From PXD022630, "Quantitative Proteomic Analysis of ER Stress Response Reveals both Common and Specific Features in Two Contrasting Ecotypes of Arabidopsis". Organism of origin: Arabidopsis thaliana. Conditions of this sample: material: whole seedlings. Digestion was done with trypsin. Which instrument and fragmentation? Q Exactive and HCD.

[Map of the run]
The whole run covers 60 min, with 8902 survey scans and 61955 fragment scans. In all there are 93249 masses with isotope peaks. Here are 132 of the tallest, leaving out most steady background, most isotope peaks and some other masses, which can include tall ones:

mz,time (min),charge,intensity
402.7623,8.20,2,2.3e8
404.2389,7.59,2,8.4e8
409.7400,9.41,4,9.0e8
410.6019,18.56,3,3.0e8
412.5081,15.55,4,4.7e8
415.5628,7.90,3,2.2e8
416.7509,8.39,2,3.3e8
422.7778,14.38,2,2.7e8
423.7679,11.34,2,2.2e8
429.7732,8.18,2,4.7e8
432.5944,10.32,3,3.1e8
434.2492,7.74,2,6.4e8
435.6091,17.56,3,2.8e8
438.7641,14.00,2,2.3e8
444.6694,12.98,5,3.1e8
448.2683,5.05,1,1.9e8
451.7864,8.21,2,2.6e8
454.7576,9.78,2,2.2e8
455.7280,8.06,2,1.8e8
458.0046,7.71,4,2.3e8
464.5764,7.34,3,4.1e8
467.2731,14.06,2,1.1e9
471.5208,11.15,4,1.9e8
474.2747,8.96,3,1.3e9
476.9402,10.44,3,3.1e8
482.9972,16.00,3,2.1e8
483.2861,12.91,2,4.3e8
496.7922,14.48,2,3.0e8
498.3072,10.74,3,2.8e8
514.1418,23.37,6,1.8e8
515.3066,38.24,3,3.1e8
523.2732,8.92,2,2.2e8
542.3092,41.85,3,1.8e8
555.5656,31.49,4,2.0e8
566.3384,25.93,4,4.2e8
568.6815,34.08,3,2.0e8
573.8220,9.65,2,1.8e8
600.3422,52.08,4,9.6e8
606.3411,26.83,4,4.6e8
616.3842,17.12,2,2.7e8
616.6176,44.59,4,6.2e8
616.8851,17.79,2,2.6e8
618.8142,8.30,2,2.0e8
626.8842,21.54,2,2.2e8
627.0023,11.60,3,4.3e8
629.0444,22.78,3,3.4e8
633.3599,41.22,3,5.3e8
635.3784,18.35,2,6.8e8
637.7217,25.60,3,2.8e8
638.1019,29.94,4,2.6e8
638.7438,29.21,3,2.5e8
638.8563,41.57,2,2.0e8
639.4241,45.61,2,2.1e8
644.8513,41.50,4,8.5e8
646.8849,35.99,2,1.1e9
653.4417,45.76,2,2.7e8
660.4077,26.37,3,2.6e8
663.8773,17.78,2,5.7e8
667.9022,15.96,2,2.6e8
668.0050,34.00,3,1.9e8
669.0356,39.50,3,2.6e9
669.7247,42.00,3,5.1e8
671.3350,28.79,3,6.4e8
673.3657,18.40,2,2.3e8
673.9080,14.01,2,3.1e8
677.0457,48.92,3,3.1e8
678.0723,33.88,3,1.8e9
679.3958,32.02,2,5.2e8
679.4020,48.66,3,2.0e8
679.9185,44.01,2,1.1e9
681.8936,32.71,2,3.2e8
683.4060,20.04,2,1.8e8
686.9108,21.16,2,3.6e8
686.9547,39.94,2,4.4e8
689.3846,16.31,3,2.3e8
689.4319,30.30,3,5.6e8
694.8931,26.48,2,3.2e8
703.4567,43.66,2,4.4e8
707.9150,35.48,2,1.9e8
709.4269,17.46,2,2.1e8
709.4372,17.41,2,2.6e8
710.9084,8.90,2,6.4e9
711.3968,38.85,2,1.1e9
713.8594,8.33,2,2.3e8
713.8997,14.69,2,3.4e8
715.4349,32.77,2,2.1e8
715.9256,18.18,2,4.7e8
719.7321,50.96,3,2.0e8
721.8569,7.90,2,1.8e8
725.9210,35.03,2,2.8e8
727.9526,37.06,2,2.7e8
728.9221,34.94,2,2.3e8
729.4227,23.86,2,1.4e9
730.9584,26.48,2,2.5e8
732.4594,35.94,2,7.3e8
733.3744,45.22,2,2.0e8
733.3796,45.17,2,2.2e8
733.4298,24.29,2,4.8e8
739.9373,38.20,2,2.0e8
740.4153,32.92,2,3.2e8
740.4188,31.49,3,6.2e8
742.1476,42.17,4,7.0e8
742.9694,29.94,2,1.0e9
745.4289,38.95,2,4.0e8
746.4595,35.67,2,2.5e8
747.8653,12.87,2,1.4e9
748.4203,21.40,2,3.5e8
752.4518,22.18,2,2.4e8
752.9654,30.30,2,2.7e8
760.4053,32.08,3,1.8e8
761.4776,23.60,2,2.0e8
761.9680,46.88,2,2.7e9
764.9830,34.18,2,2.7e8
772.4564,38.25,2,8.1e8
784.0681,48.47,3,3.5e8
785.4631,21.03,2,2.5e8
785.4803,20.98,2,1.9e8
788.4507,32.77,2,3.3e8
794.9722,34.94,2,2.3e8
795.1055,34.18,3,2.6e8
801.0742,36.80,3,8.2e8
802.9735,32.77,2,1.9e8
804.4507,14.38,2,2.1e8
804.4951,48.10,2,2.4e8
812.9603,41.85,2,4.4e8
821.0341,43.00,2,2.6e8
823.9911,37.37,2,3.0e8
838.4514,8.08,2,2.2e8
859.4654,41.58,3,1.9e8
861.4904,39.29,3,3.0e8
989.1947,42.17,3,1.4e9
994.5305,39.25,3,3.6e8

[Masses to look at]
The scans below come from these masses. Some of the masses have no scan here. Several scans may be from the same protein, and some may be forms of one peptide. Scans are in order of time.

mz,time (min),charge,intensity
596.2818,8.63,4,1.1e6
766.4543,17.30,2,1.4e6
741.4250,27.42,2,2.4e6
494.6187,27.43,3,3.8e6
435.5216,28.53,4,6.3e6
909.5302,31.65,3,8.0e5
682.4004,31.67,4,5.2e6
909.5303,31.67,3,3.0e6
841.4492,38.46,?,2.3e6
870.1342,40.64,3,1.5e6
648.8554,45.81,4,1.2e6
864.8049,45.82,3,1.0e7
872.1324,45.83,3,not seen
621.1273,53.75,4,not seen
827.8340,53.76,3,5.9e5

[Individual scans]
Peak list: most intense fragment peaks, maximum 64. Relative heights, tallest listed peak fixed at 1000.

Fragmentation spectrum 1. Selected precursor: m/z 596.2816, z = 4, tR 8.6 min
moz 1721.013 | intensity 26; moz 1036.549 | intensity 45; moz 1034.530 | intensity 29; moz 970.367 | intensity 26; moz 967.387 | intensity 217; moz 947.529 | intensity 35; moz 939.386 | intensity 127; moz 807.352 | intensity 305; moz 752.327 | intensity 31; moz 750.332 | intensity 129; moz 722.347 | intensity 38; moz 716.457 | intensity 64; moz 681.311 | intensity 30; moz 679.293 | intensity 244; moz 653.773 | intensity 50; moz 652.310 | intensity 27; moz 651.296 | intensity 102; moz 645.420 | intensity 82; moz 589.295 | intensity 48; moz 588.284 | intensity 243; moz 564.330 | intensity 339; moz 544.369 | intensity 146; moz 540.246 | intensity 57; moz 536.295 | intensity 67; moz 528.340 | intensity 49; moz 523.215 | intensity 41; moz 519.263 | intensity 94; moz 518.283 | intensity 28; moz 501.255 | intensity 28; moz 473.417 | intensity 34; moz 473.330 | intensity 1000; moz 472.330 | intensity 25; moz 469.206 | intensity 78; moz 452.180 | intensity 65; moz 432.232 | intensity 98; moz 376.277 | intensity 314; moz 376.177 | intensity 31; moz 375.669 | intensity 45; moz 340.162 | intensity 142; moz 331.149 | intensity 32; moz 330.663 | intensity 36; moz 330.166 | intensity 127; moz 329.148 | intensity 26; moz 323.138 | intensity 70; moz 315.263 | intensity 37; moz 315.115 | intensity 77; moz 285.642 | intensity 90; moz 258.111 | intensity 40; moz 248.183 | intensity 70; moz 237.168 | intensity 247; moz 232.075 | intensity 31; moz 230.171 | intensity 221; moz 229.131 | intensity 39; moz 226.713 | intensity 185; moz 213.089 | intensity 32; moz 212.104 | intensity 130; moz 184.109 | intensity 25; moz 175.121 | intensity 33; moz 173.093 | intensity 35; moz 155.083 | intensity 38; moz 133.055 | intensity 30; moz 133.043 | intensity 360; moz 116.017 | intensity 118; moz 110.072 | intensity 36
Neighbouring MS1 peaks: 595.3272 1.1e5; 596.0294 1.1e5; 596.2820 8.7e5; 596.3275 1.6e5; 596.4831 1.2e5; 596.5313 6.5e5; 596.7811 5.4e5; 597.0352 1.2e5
Sequence: (+229.16)-SDSC(+57.02)AGC(+57.02)PNQEAC(+57.02)ATAPK(+229.16) (99%)
Source protein: Cytosolic Fe-S cluster assembly factor NBP35 (NBP35, Q8H1Q2)
Peaks accounted for: 133.043 (imm(C(cam))) | 155.083 (internal AT-H2O) | 173.093 (internal AT) | 184.109 (internal PN-CO) | 212.104 (internal PN) | 230.171 (cleaved tag) | 232.075 (internal C(+57.02)A) | 237.168 (y2++) | 258.111 (internal QE) | 315.115 (internal GC(+57.02)P) | 329.148 (internal QEA) | 340.162 (internal PNQ) | 376.277 (y1) | 432.232 (b2) | 469.206 (internal PNQE) | 473.330 (y2) | 501.255 (b3-H2O) | 519.263 (b3) | 540.246 (internal PNQEA) | 544.369 (y3) | 645.420 (y4) | 651.296 (a4) | 652.310 (a4 iso1) | 679.293 (b4) | 716.457 (y5) | 722.347 (a5) | 750.332 (b5) | 807.352 (b6) | 939.386 (a7) | 947.529 (y7) | 967.387 (b7)

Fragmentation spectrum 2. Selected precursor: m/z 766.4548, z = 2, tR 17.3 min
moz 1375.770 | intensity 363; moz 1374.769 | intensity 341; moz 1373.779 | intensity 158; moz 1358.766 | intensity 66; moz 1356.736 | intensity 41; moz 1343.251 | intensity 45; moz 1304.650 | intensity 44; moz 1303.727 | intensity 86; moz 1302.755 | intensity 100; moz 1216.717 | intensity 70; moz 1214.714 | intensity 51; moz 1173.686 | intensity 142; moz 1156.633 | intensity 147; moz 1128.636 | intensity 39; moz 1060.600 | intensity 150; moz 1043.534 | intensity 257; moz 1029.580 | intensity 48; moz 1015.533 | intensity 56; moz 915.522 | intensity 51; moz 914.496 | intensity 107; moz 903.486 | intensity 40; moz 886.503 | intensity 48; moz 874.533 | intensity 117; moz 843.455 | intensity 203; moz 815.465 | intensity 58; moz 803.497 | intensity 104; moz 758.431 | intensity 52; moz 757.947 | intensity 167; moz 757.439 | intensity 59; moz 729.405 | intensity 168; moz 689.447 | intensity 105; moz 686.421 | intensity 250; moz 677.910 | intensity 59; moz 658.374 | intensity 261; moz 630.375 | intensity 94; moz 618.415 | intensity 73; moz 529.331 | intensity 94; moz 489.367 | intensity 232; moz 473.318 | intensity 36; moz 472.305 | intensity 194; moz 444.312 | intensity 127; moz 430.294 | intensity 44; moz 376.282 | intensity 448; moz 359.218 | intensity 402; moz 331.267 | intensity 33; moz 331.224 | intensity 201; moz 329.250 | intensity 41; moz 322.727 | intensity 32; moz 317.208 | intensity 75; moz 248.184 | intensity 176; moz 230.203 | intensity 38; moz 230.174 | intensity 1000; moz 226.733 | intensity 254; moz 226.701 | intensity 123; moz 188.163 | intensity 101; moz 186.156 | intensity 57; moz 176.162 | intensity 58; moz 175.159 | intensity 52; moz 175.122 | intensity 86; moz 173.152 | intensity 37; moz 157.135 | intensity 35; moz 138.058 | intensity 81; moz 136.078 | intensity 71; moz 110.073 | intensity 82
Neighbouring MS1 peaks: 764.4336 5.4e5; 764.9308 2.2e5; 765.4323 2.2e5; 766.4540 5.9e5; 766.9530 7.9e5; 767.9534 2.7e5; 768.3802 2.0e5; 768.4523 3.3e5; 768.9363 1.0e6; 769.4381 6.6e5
Sequence: (+229.16)-ELGEANAEIK(+229.16) (99%)
Source protein: Microtubule-associated protein 70-2 (MAP70.2, Q8L7S4)
Peaks accounted for: 230.174 (cleaved tag) | 331.224 (a1) | 359.218 (b1) | 376.282 (y1) | 444.312 (a2) | 472.305 (b2) | 489.367 (y2) | 529.331 (b3) | 618.415 (y3) | 630.375 (a4) | 658.374 (b4) | 689.447 (y4) | 729.405 (b5) | 757.439 (precursor-H2O++) | 757.947 (precursor-NH3++) | 803.497 (y5) | 815.465 (a6) | 843.455 (b6) | 874.533 (y6) | 886.503 (a7) | 914.496 (b7) | 1015.533 (a8) | 1043.534 (b8) | 1060.600 (y8) | 1128.636 (a9) | 1156.633 (b9) | 1173.686 (y9)

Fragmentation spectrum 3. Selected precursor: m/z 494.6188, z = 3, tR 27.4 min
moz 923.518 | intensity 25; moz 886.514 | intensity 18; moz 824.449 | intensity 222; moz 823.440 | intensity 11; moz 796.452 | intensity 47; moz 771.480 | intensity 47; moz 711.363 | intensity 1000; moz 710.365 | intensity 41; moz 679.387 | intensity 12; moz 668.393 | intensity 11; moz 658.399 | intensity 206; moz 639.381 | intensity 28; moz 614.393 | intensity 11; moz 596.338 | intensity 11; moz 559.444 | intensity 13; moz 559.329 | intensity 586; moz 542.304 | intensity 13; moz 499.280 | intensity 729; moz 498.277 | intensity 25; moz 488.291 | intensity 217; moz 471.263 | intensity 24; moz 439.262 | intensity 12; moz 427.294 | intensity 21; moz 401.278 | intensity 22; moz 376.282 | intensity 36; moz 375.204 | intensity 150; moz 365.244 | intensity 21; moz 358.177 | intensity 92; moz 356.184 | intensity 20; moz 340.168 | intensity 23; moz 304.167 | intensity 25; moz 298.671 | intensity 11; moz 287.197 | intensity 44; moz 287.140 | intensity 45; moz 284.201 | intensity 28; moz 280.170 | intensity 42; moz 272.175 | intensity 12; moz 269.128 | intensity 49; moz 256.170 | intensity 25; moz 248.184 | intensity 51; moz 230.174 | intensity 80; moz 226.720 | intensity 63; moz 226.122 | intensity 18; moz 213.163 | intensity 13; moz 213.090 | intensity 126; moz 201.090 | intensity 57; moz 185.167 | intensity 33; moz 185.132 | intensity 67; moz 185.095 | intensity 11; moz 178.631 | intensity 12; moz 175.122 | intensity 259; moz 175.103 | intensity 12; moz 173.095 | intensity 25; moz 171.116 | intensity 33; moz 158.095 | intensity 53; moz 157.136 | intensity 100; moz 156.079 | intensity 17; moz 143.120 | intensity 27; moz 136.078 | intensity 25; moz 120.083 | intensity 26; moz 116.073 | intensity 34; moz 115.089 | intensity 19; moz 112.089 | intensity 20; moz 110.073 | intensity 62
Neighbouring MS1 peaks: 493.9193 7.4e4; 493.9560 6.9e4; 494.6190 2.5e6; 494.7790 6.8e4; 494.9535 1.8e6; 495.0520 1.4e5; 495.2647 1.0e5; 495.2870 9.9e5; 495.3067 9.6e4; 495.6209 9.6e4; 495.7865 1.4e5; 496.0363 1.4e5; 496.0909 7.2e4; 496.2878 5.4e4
Sequence: (+229.16)-GPDPDLVAIAER (99%)
Source protein: Cytosolic Fe-S cluster assembly factor NBP35 (NBP35, Q8H1Q2)
Peaks accounted for: 112.089 (imm(R-NH3)) | 143.120 (internal VA-CO) | 157.136 (internal AI-CO) | 158.095 (y1-NH3) | 171.116 (internal VA) | 173.095 (internal AE-CO) | 175.122 (y1) | 185.095 (internal PD-CO) | 185.132 (internal AI) | 185.167 (internal LV-CO) | 201.090 (internal AE) | 213.090 (internal PD) | 213.163 (internal LV) | 230.174 (cleaved tag) | 256.170 (internal AIA) | 280.170 (y5++) | 284.201 (internal LVA) | 287.140 (y2-NH3) | 287.197 (b1) | 304.167 (y2) | 358.177 (y3-NH3) | 375.204 (y3) | 471.263 (y4-NH3) | 488.291 (y4) | 499.280 (b3) | 542.304 (y5-NH3) | 559.329 (y5) | 596.338 (b4) | 658.399 (y6) | 711.363 (b5) | 771.480 (y7) | 796.452 (a6) | 824.449 (b6) | 886.514 (y8) | 923.518 (b7)

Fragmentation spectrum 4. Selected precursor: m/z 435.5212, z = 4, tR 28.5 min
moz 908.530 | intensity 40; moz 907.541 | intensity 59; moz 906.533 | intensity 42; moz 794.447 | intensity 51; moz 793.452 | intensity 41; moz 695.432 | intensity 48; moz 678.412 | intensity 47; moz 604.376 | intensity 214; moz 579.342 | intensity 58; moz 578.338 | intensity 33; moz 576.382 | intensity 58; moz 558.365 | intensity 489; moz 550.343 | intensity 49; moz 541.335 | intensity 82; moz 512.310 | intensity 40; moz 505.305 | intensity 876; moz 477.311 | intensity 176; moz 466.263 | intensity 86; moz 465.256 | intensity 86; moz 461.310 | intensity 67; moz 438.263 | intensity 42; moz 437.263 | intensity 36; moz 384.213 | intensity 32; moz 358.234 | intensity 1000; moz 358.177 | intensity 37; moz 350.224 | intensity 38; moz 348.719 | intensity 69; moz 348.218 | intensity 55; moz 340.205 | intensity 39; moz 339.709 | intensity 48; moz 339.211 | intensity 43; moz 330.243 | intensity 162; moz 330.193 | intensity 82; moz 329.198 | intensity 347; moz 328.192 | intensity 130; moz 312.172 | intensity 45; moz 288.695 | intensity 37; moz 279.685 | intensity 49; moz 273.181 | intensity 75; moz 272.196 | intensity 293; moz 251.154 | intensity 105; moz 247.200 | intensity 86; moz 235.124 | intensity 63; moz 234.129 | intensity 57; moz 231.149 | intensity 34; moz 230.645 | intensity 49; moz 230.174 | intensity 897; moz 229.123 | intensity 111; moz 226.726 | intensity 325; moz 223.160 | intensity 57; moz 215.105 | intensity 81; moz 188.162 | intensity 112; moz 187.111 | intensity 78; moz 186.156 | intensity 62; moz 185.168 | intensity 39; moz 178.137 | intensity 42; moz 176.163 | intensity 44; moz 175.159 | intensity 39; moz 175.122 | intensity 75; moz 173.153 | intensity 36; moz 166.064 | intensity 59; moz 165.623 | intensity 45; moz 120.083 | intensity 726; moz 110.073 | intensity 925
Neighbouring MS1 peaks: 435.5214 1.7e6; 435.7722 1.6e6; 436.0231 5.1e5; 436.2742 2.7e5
Sequence: none found

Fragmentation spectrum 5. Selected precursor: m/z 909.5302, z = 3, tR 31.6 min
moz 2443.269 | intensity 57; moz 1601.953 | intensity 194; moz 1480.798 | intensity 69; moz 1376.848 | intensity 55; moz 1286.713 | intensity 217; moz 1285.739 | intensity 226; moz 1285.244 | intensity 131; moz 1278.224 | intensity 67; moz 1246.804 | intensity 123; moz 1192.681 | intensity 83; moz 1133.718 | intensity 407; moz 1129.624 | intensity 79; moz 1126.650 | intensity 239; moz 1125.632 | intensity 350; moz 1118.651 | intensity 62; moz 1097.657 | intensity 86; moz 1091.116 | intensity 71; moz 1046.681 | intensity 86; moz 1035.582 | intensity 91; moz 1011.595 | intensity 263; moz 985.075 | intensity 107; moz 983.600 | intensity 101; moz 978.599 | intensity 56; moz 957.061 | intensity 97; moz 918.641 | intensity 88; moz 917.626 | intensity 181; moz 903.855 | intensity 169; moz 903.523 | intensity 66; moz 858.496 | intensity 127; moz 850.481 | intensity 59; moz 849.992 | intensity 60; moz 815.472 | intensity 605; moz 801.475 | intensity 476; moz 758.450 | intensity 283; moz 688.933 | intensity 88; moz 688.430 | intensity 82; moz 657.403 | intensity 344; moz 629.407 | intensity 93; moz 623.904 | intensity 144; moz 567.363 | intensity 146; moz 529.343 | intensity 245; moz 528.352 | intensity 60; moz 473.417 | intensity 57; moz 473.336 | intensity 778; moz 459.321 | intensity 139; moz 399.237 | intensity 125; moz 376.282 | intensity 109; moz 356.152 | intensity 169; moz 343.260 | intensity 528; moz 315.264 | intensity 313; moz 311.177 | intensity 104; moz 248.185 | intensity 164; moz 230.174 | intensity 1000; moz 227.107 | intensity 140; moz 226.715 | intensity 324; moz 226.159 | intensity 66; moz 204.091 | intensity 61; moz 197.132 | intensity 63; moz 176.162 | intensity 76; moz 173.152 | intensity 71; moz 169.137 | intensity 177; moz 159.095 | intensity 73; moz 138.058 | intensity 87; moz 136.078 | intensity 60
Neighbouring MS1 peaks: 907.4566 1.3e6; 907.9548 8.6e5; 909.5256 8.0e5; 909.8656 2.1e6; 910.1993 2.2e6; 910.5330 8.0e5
Sequence: (+229.16)-IWQTGPVNPEEISESK(+229.16)PK(+229.16) (99%)
Source protein: Serine-threonine kinase receptor-associated protein (At3g15610, A0A384KUR2)
Peaks accounted for: 159.095 (imm(W)) | 169.137 (internal PV-CO) | 197.132 (internal PV) | 227.107 (internal PE) | 230.174 (cleaved tag) | 311.177 (internal PVN) | 315.264 (a1) | 343.260 (b1) | 356.152 (internal PEE) | 376.282 (y1) | 459.321 (y4++) | 473.336 (y2) | 529.343 (b2) | 567.363 (y6++) | 623.904 (y7++) | 629.407 (a3) | 657.403 (b3) | 688.430 (y8++) | 688.933 (y8++ iso1) | 758.450 (b4) | 801.475 (y10++) | 815.472 (b5) | 849.992 (y11-NH3++) | 850.481 (y11-NH3++ iso1) | 858.496 (y11++) | 903.523 (precursor-H2O+++) | 903.855 (precursor-NH3+++) | 917.626 (y4) | 918.641 (y4 iso1) | 983.600 (a7) | 985.075 (y14++) | 1011.595 (b7) | 1035.582 (y15++) | 1046.681 (y5) | 1091.116 (y16-NH3++) | 1097.657 (a8) | 1118.651 (b16-H2O++) | 1125.632 (b8) | 1126.650 (b8 iso1) | 1133.718 (y6) | 1192.681 (y17++) | 1246.804 (y7) | 1480.798 (b11) | 1601.953 (y10)

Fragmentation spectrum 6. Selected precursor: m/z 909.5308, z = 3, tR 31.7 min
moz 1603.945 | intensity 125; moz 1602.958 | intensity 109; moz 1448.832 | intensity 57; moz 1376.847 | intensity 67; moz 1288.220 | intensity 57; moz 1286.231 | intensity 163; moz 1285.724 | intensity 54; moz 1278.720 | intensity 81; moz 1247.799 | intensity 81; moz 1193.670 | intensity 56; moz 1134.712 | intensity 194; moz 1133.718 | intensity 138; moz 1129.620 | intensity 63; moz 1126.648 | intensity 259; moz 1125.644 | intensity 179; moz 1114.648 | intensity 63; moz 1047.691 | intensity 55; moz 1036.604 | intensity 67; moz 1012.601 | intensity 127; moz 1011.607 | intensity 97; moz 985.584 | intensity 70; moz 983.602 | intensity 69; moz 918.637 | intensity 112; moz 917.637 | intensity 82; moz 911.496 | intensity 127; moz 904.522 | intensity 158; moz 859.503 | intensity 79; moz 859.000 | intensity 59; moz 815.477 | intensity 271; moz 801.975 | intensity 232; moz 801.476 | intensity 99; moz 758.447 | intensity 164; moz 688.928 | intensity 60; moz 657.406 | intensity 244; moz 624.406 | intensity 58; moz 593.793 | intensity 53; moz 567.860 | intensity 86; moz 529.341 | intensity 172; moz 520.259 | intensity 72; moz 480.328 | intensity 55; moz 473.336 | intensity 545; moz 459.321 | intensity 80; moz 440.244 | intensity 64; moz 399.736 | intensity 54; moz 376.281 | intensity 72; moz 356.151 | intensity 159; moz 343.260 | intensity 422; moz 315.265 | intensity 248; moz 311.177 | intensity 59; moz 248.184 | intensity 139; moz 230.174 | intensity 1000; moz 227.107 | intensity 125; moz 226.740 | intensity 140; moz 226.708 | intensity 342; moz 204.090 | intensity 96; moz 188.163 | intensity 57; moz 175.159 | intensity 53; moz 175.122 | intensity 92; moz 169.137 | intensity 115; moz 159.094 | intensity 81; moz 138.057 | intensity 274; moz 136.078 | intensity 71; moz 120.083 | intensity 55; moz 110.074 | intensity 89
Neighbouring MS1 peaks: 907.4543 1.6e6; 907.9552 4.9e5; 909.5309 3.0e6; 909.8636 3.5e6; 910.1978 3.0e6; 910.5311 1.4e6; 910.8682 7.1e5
Same precursor as scan 5 and at about the same time. The peaks in common include that scan's b7, b8, y1, y2, y4, y4++, y6 and y10++.
Sequence: (+229.16)-IWQTGPVNPEEISESK(+229.16)PK(+229.16) (99%)
Source protein: Serine-threonine kinase receptor-associated protein (At3g15610, A0A384KUR2)
Peaks accounted for: 159.094 (imm(W)) | 230.174 (cleaved tag) | 311.177 (internal PVN) | 315.265 (a1) | 343.260 (b1) | 356.151 (internal PEE) | 376.281 (y1) | 459.321 (y4++) | 473.336 (y2) | 529.341 (b2) | 657.406 (b3) | 758.447 (b4) | 801.476 (y10++) | 815.477 (b5) | 917.637 (y4) | 983.602 (a7) | 1011.607 (b7) | 1125.644 (b8) | 1133.718 (y6) | 1134.712 (y6 iso1)

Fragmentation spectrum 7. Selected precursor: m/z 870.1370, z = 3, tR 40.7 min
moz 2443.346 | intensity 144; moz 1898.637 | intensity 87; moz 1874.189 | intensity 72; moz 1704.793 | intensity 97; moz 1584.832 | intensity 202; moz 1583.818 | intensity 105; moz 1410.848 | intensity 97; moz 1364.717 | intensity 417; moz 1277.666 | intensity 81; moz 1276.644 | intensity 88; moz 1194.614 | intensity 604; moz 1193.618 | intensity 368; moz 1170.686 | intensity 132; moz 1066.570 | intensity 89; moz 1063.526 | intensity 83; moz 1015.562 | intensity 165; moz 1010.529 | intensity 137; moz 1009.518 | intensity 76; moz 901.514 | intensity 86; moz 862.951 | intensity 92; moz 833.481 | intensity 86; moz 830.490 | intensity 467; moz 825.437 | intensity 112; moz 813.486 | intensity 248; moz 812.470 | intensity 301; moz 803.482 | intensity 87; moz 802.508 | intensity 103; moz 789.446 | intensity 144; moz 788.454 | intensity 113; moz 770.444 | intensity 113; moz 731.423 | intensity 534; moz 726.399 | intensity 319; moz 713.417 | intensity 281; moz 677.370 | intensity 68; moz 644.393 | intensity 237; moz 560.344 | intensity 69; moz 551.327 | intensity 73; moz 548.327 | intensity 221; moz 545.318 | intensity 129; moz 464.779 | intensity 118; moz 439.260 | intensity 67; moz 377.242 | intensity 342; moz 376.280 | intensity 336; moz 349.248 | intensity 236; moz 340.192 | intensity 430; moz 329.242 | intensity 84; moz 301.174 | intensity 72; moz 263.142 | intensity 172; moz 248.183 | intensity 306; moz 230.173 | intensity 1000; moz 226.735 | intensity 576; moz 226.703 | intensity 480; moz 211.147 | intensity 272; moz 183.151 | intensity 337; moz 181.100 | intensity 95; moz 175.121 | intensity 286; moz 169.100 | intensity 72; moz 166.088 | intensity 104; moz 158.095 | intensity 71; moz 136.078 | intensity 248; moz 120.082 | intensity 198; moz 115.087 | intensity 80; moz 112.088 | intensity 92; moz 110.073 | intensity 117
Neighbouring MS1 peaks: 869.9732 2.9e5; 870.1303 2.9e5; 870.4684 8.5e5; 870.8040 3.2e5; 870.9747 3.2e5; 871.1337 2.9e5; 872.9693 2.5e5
Sequence: (+229.16)-VESVSVPLEVM(+15.99)PSGQFEPLYR (99%)
Source protein: Peptidyl-prolyl cis-trans isomerase CYP37, chloroplastic (CYP37, P82869)
Peaks accounted for: 112.088 (imm(R-NH3)) | 120.082 (imm(F)) | 136.078 (imm(Y)) | 158.095 (y1-NH3) | 175.121 (y1) | 230.173 (cleaved tag) | 329.242 (b1) | 340.192 (internal PLE) | 439.260 (internal VPLE) | 545.318 (b3) | 548.327 (y4) | 644.393 (b4) | 677.370 (y5) | 713.417 (b5-H2O) | 731.423 (b5) | 802.508 (a6) | 812.470 (b6-H2O) | 813.486 (b6-H2O iso1) | 830.490 (b6) | 1009.518 (y8) | 1193.618 (y10) | 1276.644 (y11-CH4SO) | 1277.666 (y11-CH4SO iso1)

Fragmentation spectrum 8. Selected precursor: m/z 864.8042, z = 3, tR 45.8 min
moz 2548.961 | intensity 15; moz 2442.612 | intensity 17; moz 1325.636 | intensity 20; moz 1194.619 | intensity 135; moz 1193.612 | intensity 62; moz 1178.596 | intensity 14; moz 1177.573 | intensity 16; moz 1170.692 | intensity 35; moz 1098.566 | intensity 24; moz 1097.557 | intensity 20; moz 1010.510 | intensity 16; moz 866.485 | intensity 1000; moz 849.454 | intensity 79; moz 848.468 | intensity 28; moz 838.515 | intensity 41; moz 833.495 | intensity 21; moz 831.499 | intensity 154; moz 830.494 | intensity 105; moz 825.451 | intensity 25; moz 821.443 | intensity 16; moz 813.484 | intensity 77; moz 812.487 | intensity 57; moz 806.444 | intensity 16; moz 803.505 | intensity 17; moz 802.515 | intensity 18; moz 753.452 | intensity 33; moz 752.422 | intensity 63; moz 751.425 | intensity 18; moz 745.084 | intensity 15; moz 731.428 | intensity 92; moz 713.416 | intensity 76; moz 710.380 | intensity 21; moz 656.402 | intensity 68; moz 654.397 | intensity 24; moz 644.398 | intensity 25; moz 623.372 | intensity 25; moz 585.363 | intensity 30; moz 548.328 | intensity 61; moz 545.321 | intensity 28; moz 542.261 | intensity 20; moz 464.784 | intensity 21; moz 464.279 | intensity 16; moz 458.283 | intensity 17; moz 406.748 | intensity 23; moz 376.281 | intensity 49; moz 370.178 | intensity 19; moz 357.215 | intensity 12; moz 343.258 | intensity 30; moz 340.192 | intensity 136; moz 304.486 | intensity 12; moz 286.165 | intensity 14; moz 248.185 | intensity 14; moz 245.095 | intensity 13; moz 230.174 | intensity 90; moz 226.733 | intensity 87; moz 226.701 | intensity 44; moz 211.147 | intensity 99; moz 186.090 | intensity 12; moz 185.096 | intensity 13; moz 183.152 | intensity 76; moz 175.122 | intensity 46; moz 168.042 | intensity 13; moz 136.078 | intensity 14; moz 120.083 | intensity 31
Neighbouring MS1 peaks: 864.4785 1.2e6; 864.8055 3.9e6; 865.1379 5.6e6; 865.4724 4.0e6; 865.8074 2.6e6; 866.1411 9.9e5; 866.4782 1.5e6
Against scan 7, the neutral mass is about 16.00 Da lighter. The peaks in common include that scan's b3, b4, b5, b6, y1, y4 and y10.
Sequence: (+229.16)-VESVSVPLEVMPSGQFEPLYR (90%)
Source protein: Peptidyl-prolyl cis-trans isomerase CYP37, chloroplastic (CYP37, P82869)
Peaks accounted for: 120.083 (imm(F)) | 136.078 (imm(Y)) | 175.122 (y1) | 230.174 (cleaved tag) | 458.283 (b2) | 545.321 (b3) | 548.328 (y4) | 644.398 (b4) | 713.416 (b5-H2O) | 731.428 (b5) | 812.487 (b6-H2O) | 830.494 (b6) | 1193.612 (y10)

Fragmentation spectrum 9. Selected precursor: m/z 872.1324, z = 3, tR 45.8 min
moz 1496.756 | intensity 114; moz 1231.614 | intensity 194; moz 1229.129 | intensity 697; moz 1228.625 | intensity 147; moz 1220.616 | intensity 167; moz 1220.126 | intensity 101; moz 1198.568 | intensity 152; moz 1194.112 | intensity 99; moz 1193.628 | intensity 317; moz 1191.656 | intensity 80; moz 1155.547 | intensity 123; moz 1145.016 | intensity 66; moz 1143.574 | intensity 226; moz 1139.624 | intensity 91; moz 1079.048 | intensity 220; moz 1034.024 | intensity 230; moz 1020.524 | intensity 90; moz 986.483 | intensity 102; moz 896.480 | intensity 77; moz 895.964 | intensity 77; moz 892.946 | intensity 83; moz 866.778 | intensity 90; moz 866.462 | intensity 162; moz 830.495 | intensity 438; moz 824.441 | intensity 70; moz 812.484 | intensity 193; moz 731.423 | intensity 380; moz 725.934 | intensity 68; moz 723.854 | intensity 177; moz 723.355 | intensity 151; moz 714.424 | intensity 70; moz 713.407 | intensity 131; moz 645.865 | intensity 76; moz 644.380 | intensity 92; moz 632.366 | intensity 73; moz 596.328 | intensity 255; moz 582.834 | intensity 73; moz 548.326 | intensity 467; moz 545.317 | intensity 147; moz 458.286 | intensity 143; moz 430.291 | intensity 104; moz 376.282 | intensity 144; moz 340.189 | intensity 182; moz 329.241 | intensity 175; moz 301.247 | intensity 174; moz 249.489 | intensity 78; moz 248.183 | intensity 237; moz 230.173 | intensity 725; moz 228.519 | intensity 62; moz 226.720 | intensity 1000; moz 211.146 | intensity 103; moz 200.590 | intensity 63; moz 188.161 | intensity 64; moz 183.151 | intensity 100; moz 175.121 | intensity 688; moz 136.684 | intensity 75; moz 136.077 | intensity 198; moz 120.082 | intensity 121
Relative to scan 8, the neutral mass is about 21.98 Da heavier. The peaks in common include that scan's b2, b3, b5, b6, y1 and y4.
Sequence: (+229.16)-VESVSVPLEVMPSGQFEPLYR with a sodium ion in place of a proton (+21.982 Da); the site is not settled (90%)
Source protein: Peptidyl-prolyl cis-trans isomerase CYP37, chloroplastic (CYP37, P82869)
Peaks accounted for: 120.082 (imm(F)) | 136.077 (imm(Y)) | 175.121 (y1) | 183.151 (internal PL-CO) | 211.146 (internal PL) | 230.173 (cleaved tag) | 301.247 (a1) | 329.241 (b1) | 340.189 (internal EPL) | 430.291 (a2) | 458.286 (b2) | 545.317 (b3) | 548.326 (y4) | 713.407 (b5-H2O) | 731.423 (b5) | 812.484 (b6-H2O) | 824.441 (y6) | 830.495 (b6) | 866.462 (precursor-NH3+++) | 892.946 (y15++) | 1079.048 (y19++) | 1143.574 (y20++) | 1191.656 (b9)

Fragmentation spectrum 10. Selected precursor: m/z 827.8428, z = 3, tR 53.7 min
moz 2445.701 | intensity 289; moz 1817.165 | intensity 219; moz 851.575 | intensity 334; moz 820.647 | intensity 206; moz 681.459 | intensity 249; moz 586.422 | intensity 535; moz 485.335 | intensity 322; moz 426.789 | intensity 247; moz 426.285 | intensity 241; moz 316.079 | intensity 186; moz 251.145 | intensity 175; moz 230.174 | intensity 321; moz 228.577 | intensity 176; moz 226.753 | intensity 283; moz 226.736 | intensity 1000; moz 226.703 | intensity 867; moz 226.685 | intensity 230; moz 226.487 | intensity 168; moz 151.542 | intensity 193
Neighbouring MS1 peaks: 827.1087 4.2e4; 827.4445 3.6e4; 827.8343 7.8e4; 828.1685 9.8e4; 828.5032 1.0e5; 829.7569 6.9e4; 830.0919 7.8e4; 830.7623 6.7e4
Sequence: (+229.16)-VGVPVLGVVENMSGLSQPLK(+229.16) (60%)
Source protein: Cytosolic Fe-S cluster assembly factor NBP35 (NBP35, Q8H1Q2), if the peptide is right
Peaks accounted for: 230.174 (cleaved tag) | 485.335 (b3) | 586.422 (y3) | 681.459 (b5) | 851.575 (b7)

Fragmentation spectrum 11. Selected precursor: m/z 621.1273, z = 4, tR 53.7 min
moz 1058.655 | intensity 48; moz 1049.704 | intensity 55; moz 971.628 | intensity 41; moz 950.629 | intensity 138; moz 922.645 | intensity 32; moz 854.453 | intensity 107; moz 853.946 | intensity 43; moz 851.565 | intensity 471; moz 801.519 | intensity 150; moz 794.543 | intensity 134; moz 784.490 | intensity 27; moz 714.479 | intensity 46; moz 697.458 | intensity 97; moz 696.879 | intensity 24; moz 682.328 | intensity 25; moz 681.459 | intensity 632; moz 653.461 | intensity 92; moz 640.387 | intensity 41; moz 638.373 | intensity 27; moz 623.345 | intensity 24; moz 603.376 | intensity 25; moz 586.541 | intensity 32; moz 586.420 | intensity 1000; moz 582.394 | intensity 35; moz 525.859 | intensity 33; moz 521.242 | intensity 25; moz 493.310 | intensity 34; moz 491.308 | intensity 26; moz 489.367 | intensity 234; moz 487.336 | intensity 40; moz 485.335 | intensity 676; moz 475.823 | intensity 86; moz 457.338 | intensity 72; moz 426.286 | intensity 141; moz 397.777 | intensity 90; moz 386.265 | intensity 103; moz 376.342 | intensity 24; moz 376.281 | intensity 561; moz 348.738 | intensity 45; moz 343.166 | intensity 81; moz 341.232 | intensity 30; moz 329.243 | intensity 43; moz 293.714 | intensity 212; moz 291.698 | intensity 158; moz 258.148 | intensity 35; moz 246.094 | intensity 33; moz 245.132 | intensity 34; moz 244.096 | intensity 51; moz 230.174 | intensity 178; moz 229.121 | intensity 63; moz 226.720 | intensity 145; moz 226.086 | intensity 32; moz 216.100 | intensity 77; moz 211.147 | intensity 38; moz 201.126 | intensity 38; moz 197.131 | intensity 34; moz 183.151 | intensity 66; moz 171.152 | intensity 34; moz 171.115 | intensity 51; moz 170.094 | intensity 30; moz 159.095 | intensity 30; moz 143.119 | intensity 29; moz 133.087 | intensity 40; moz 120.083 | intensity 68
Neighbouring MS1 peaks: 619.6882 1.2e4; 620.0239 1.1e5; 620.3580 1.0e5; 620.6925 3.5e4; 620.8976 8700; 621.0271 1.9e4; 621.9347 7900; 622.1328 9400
Sequence: (+229.16)-VGVPVLGVVENMSGLSQPLK(+229.16) (99%)
Source protein: Cytosolic Fe-S cluster assembly factor NBP35 (NBP35, Q8H1Q2)
Peaks accounted for: 143.119 (internal LG-CO) | 171.115 (internal LG) | 183.151 (internal PL-CO) | 197.131 (internal VP) | 201.126 (internal LS) | 211.147 (internal PL) | 216.100 (internal SQ) | 226.086 (internal EN-H2O) | 229.121 (internal VE) | 230.174 (cleaved tag) | 244.096 (internal EN) | 246.094 (internal NM) | 258.148 (internal SGL) | 293.714 (y3++) | 329.243 (b1) | 343.166 (internal VEN) | 376.281 (y1) | 386.265 (b2) | 457.338 (a3) | 485.335 (b3) | 489.367 (y2) | 582.394 (b4) | 586.420 (y3) | 653.461 (a5) | 681.459 (b5) | 697.458 (y4-NH3) | 714.479 (y4) | 784.490 (y5-NH3) | 794.543 (b6) | 801.519 (y5) | 851.565 (b7) | 922.645 (a8) | 950.629 (b8) | 971.628 (y7) | 1049.704 (b9) | 1058.655 (y8)

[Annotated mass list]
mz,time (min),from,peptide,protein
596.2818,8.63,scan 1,(+229.16)-SDSC(+57.02)AGC(+57.02)PNQEAC(+57.02)ATAPK(+229.16),NBP35
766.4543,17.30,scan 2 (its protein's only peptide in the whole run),(+229.16)-ELGEANAEIK(+229.16),MAP70.2 (rests on one peptide)
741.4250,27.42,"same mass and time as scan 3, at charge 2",(+229.16)-GPDPDLVAIAER,NBP35
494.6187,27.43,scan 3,(+229.16)-GPDPDLVAIAER,NBP35
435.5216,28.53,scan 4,unknown,-
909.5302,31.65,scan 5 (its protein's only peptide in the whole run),(+229.16)-IWQTGPVNPEEISESK(+229.16)PK(+229.16),Serine-threonine kinase receptor-associated protein (A0A384KUR2) (rests on one peptide)
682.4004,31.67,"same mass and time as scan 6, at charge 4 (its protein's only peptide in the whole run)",(+229.16)-IWQTGPVNPEEISESK(+229.16)PK(+229.16),Serine-threonine kinase receptor-associated protein (A0A384KUR2) (rests on one peptide)
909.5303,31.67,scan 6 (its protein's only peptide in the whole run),(+229.16)-IWQTGPVNPEEISESK(+229.16)PK(+229.16),Serine-threonine kinase receptor-associated protein (A0A384KUR2) (rests on one peptide)
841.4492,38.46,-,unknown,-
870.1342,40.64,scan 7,(+229.16)-VESVSVPLEVM(+15.99)PSGQFEPLYR,CYP37
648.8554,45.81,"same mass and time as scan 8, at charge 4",(+229.16)-VESVSVPLEVMPSGQFEPLYR,CYP37
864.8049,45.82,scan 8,(+229.16)-VESVSVPLEVMPSGQFEPLYR,CYP37
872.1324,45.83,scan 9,"(+229.16)-VESVSVPLEVMPSGQFEPLYR and a sodium ion in place of a proton (+21.982 Da), position not fixed by the fragments",CYP37
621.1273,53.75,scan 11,(+229.16)-VGVPVLGVVENMSGLSQPLK(+229.16),NBP35
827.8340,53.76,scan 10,(+229.16)-VGVPVLGVVENMSGLSQPLK(+229.16) (uncertain),"NBP35, if the peptide is right"

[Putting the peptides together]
- Scans 1, 3 and 11: 3 peptides of Cytosolic Fe-S cluster assembly factor NBP35 (NBP35, Q8H1Q2). These scans cover residues 25-54 and 223-242 of its 350 residues. Scan 10 may belong here too.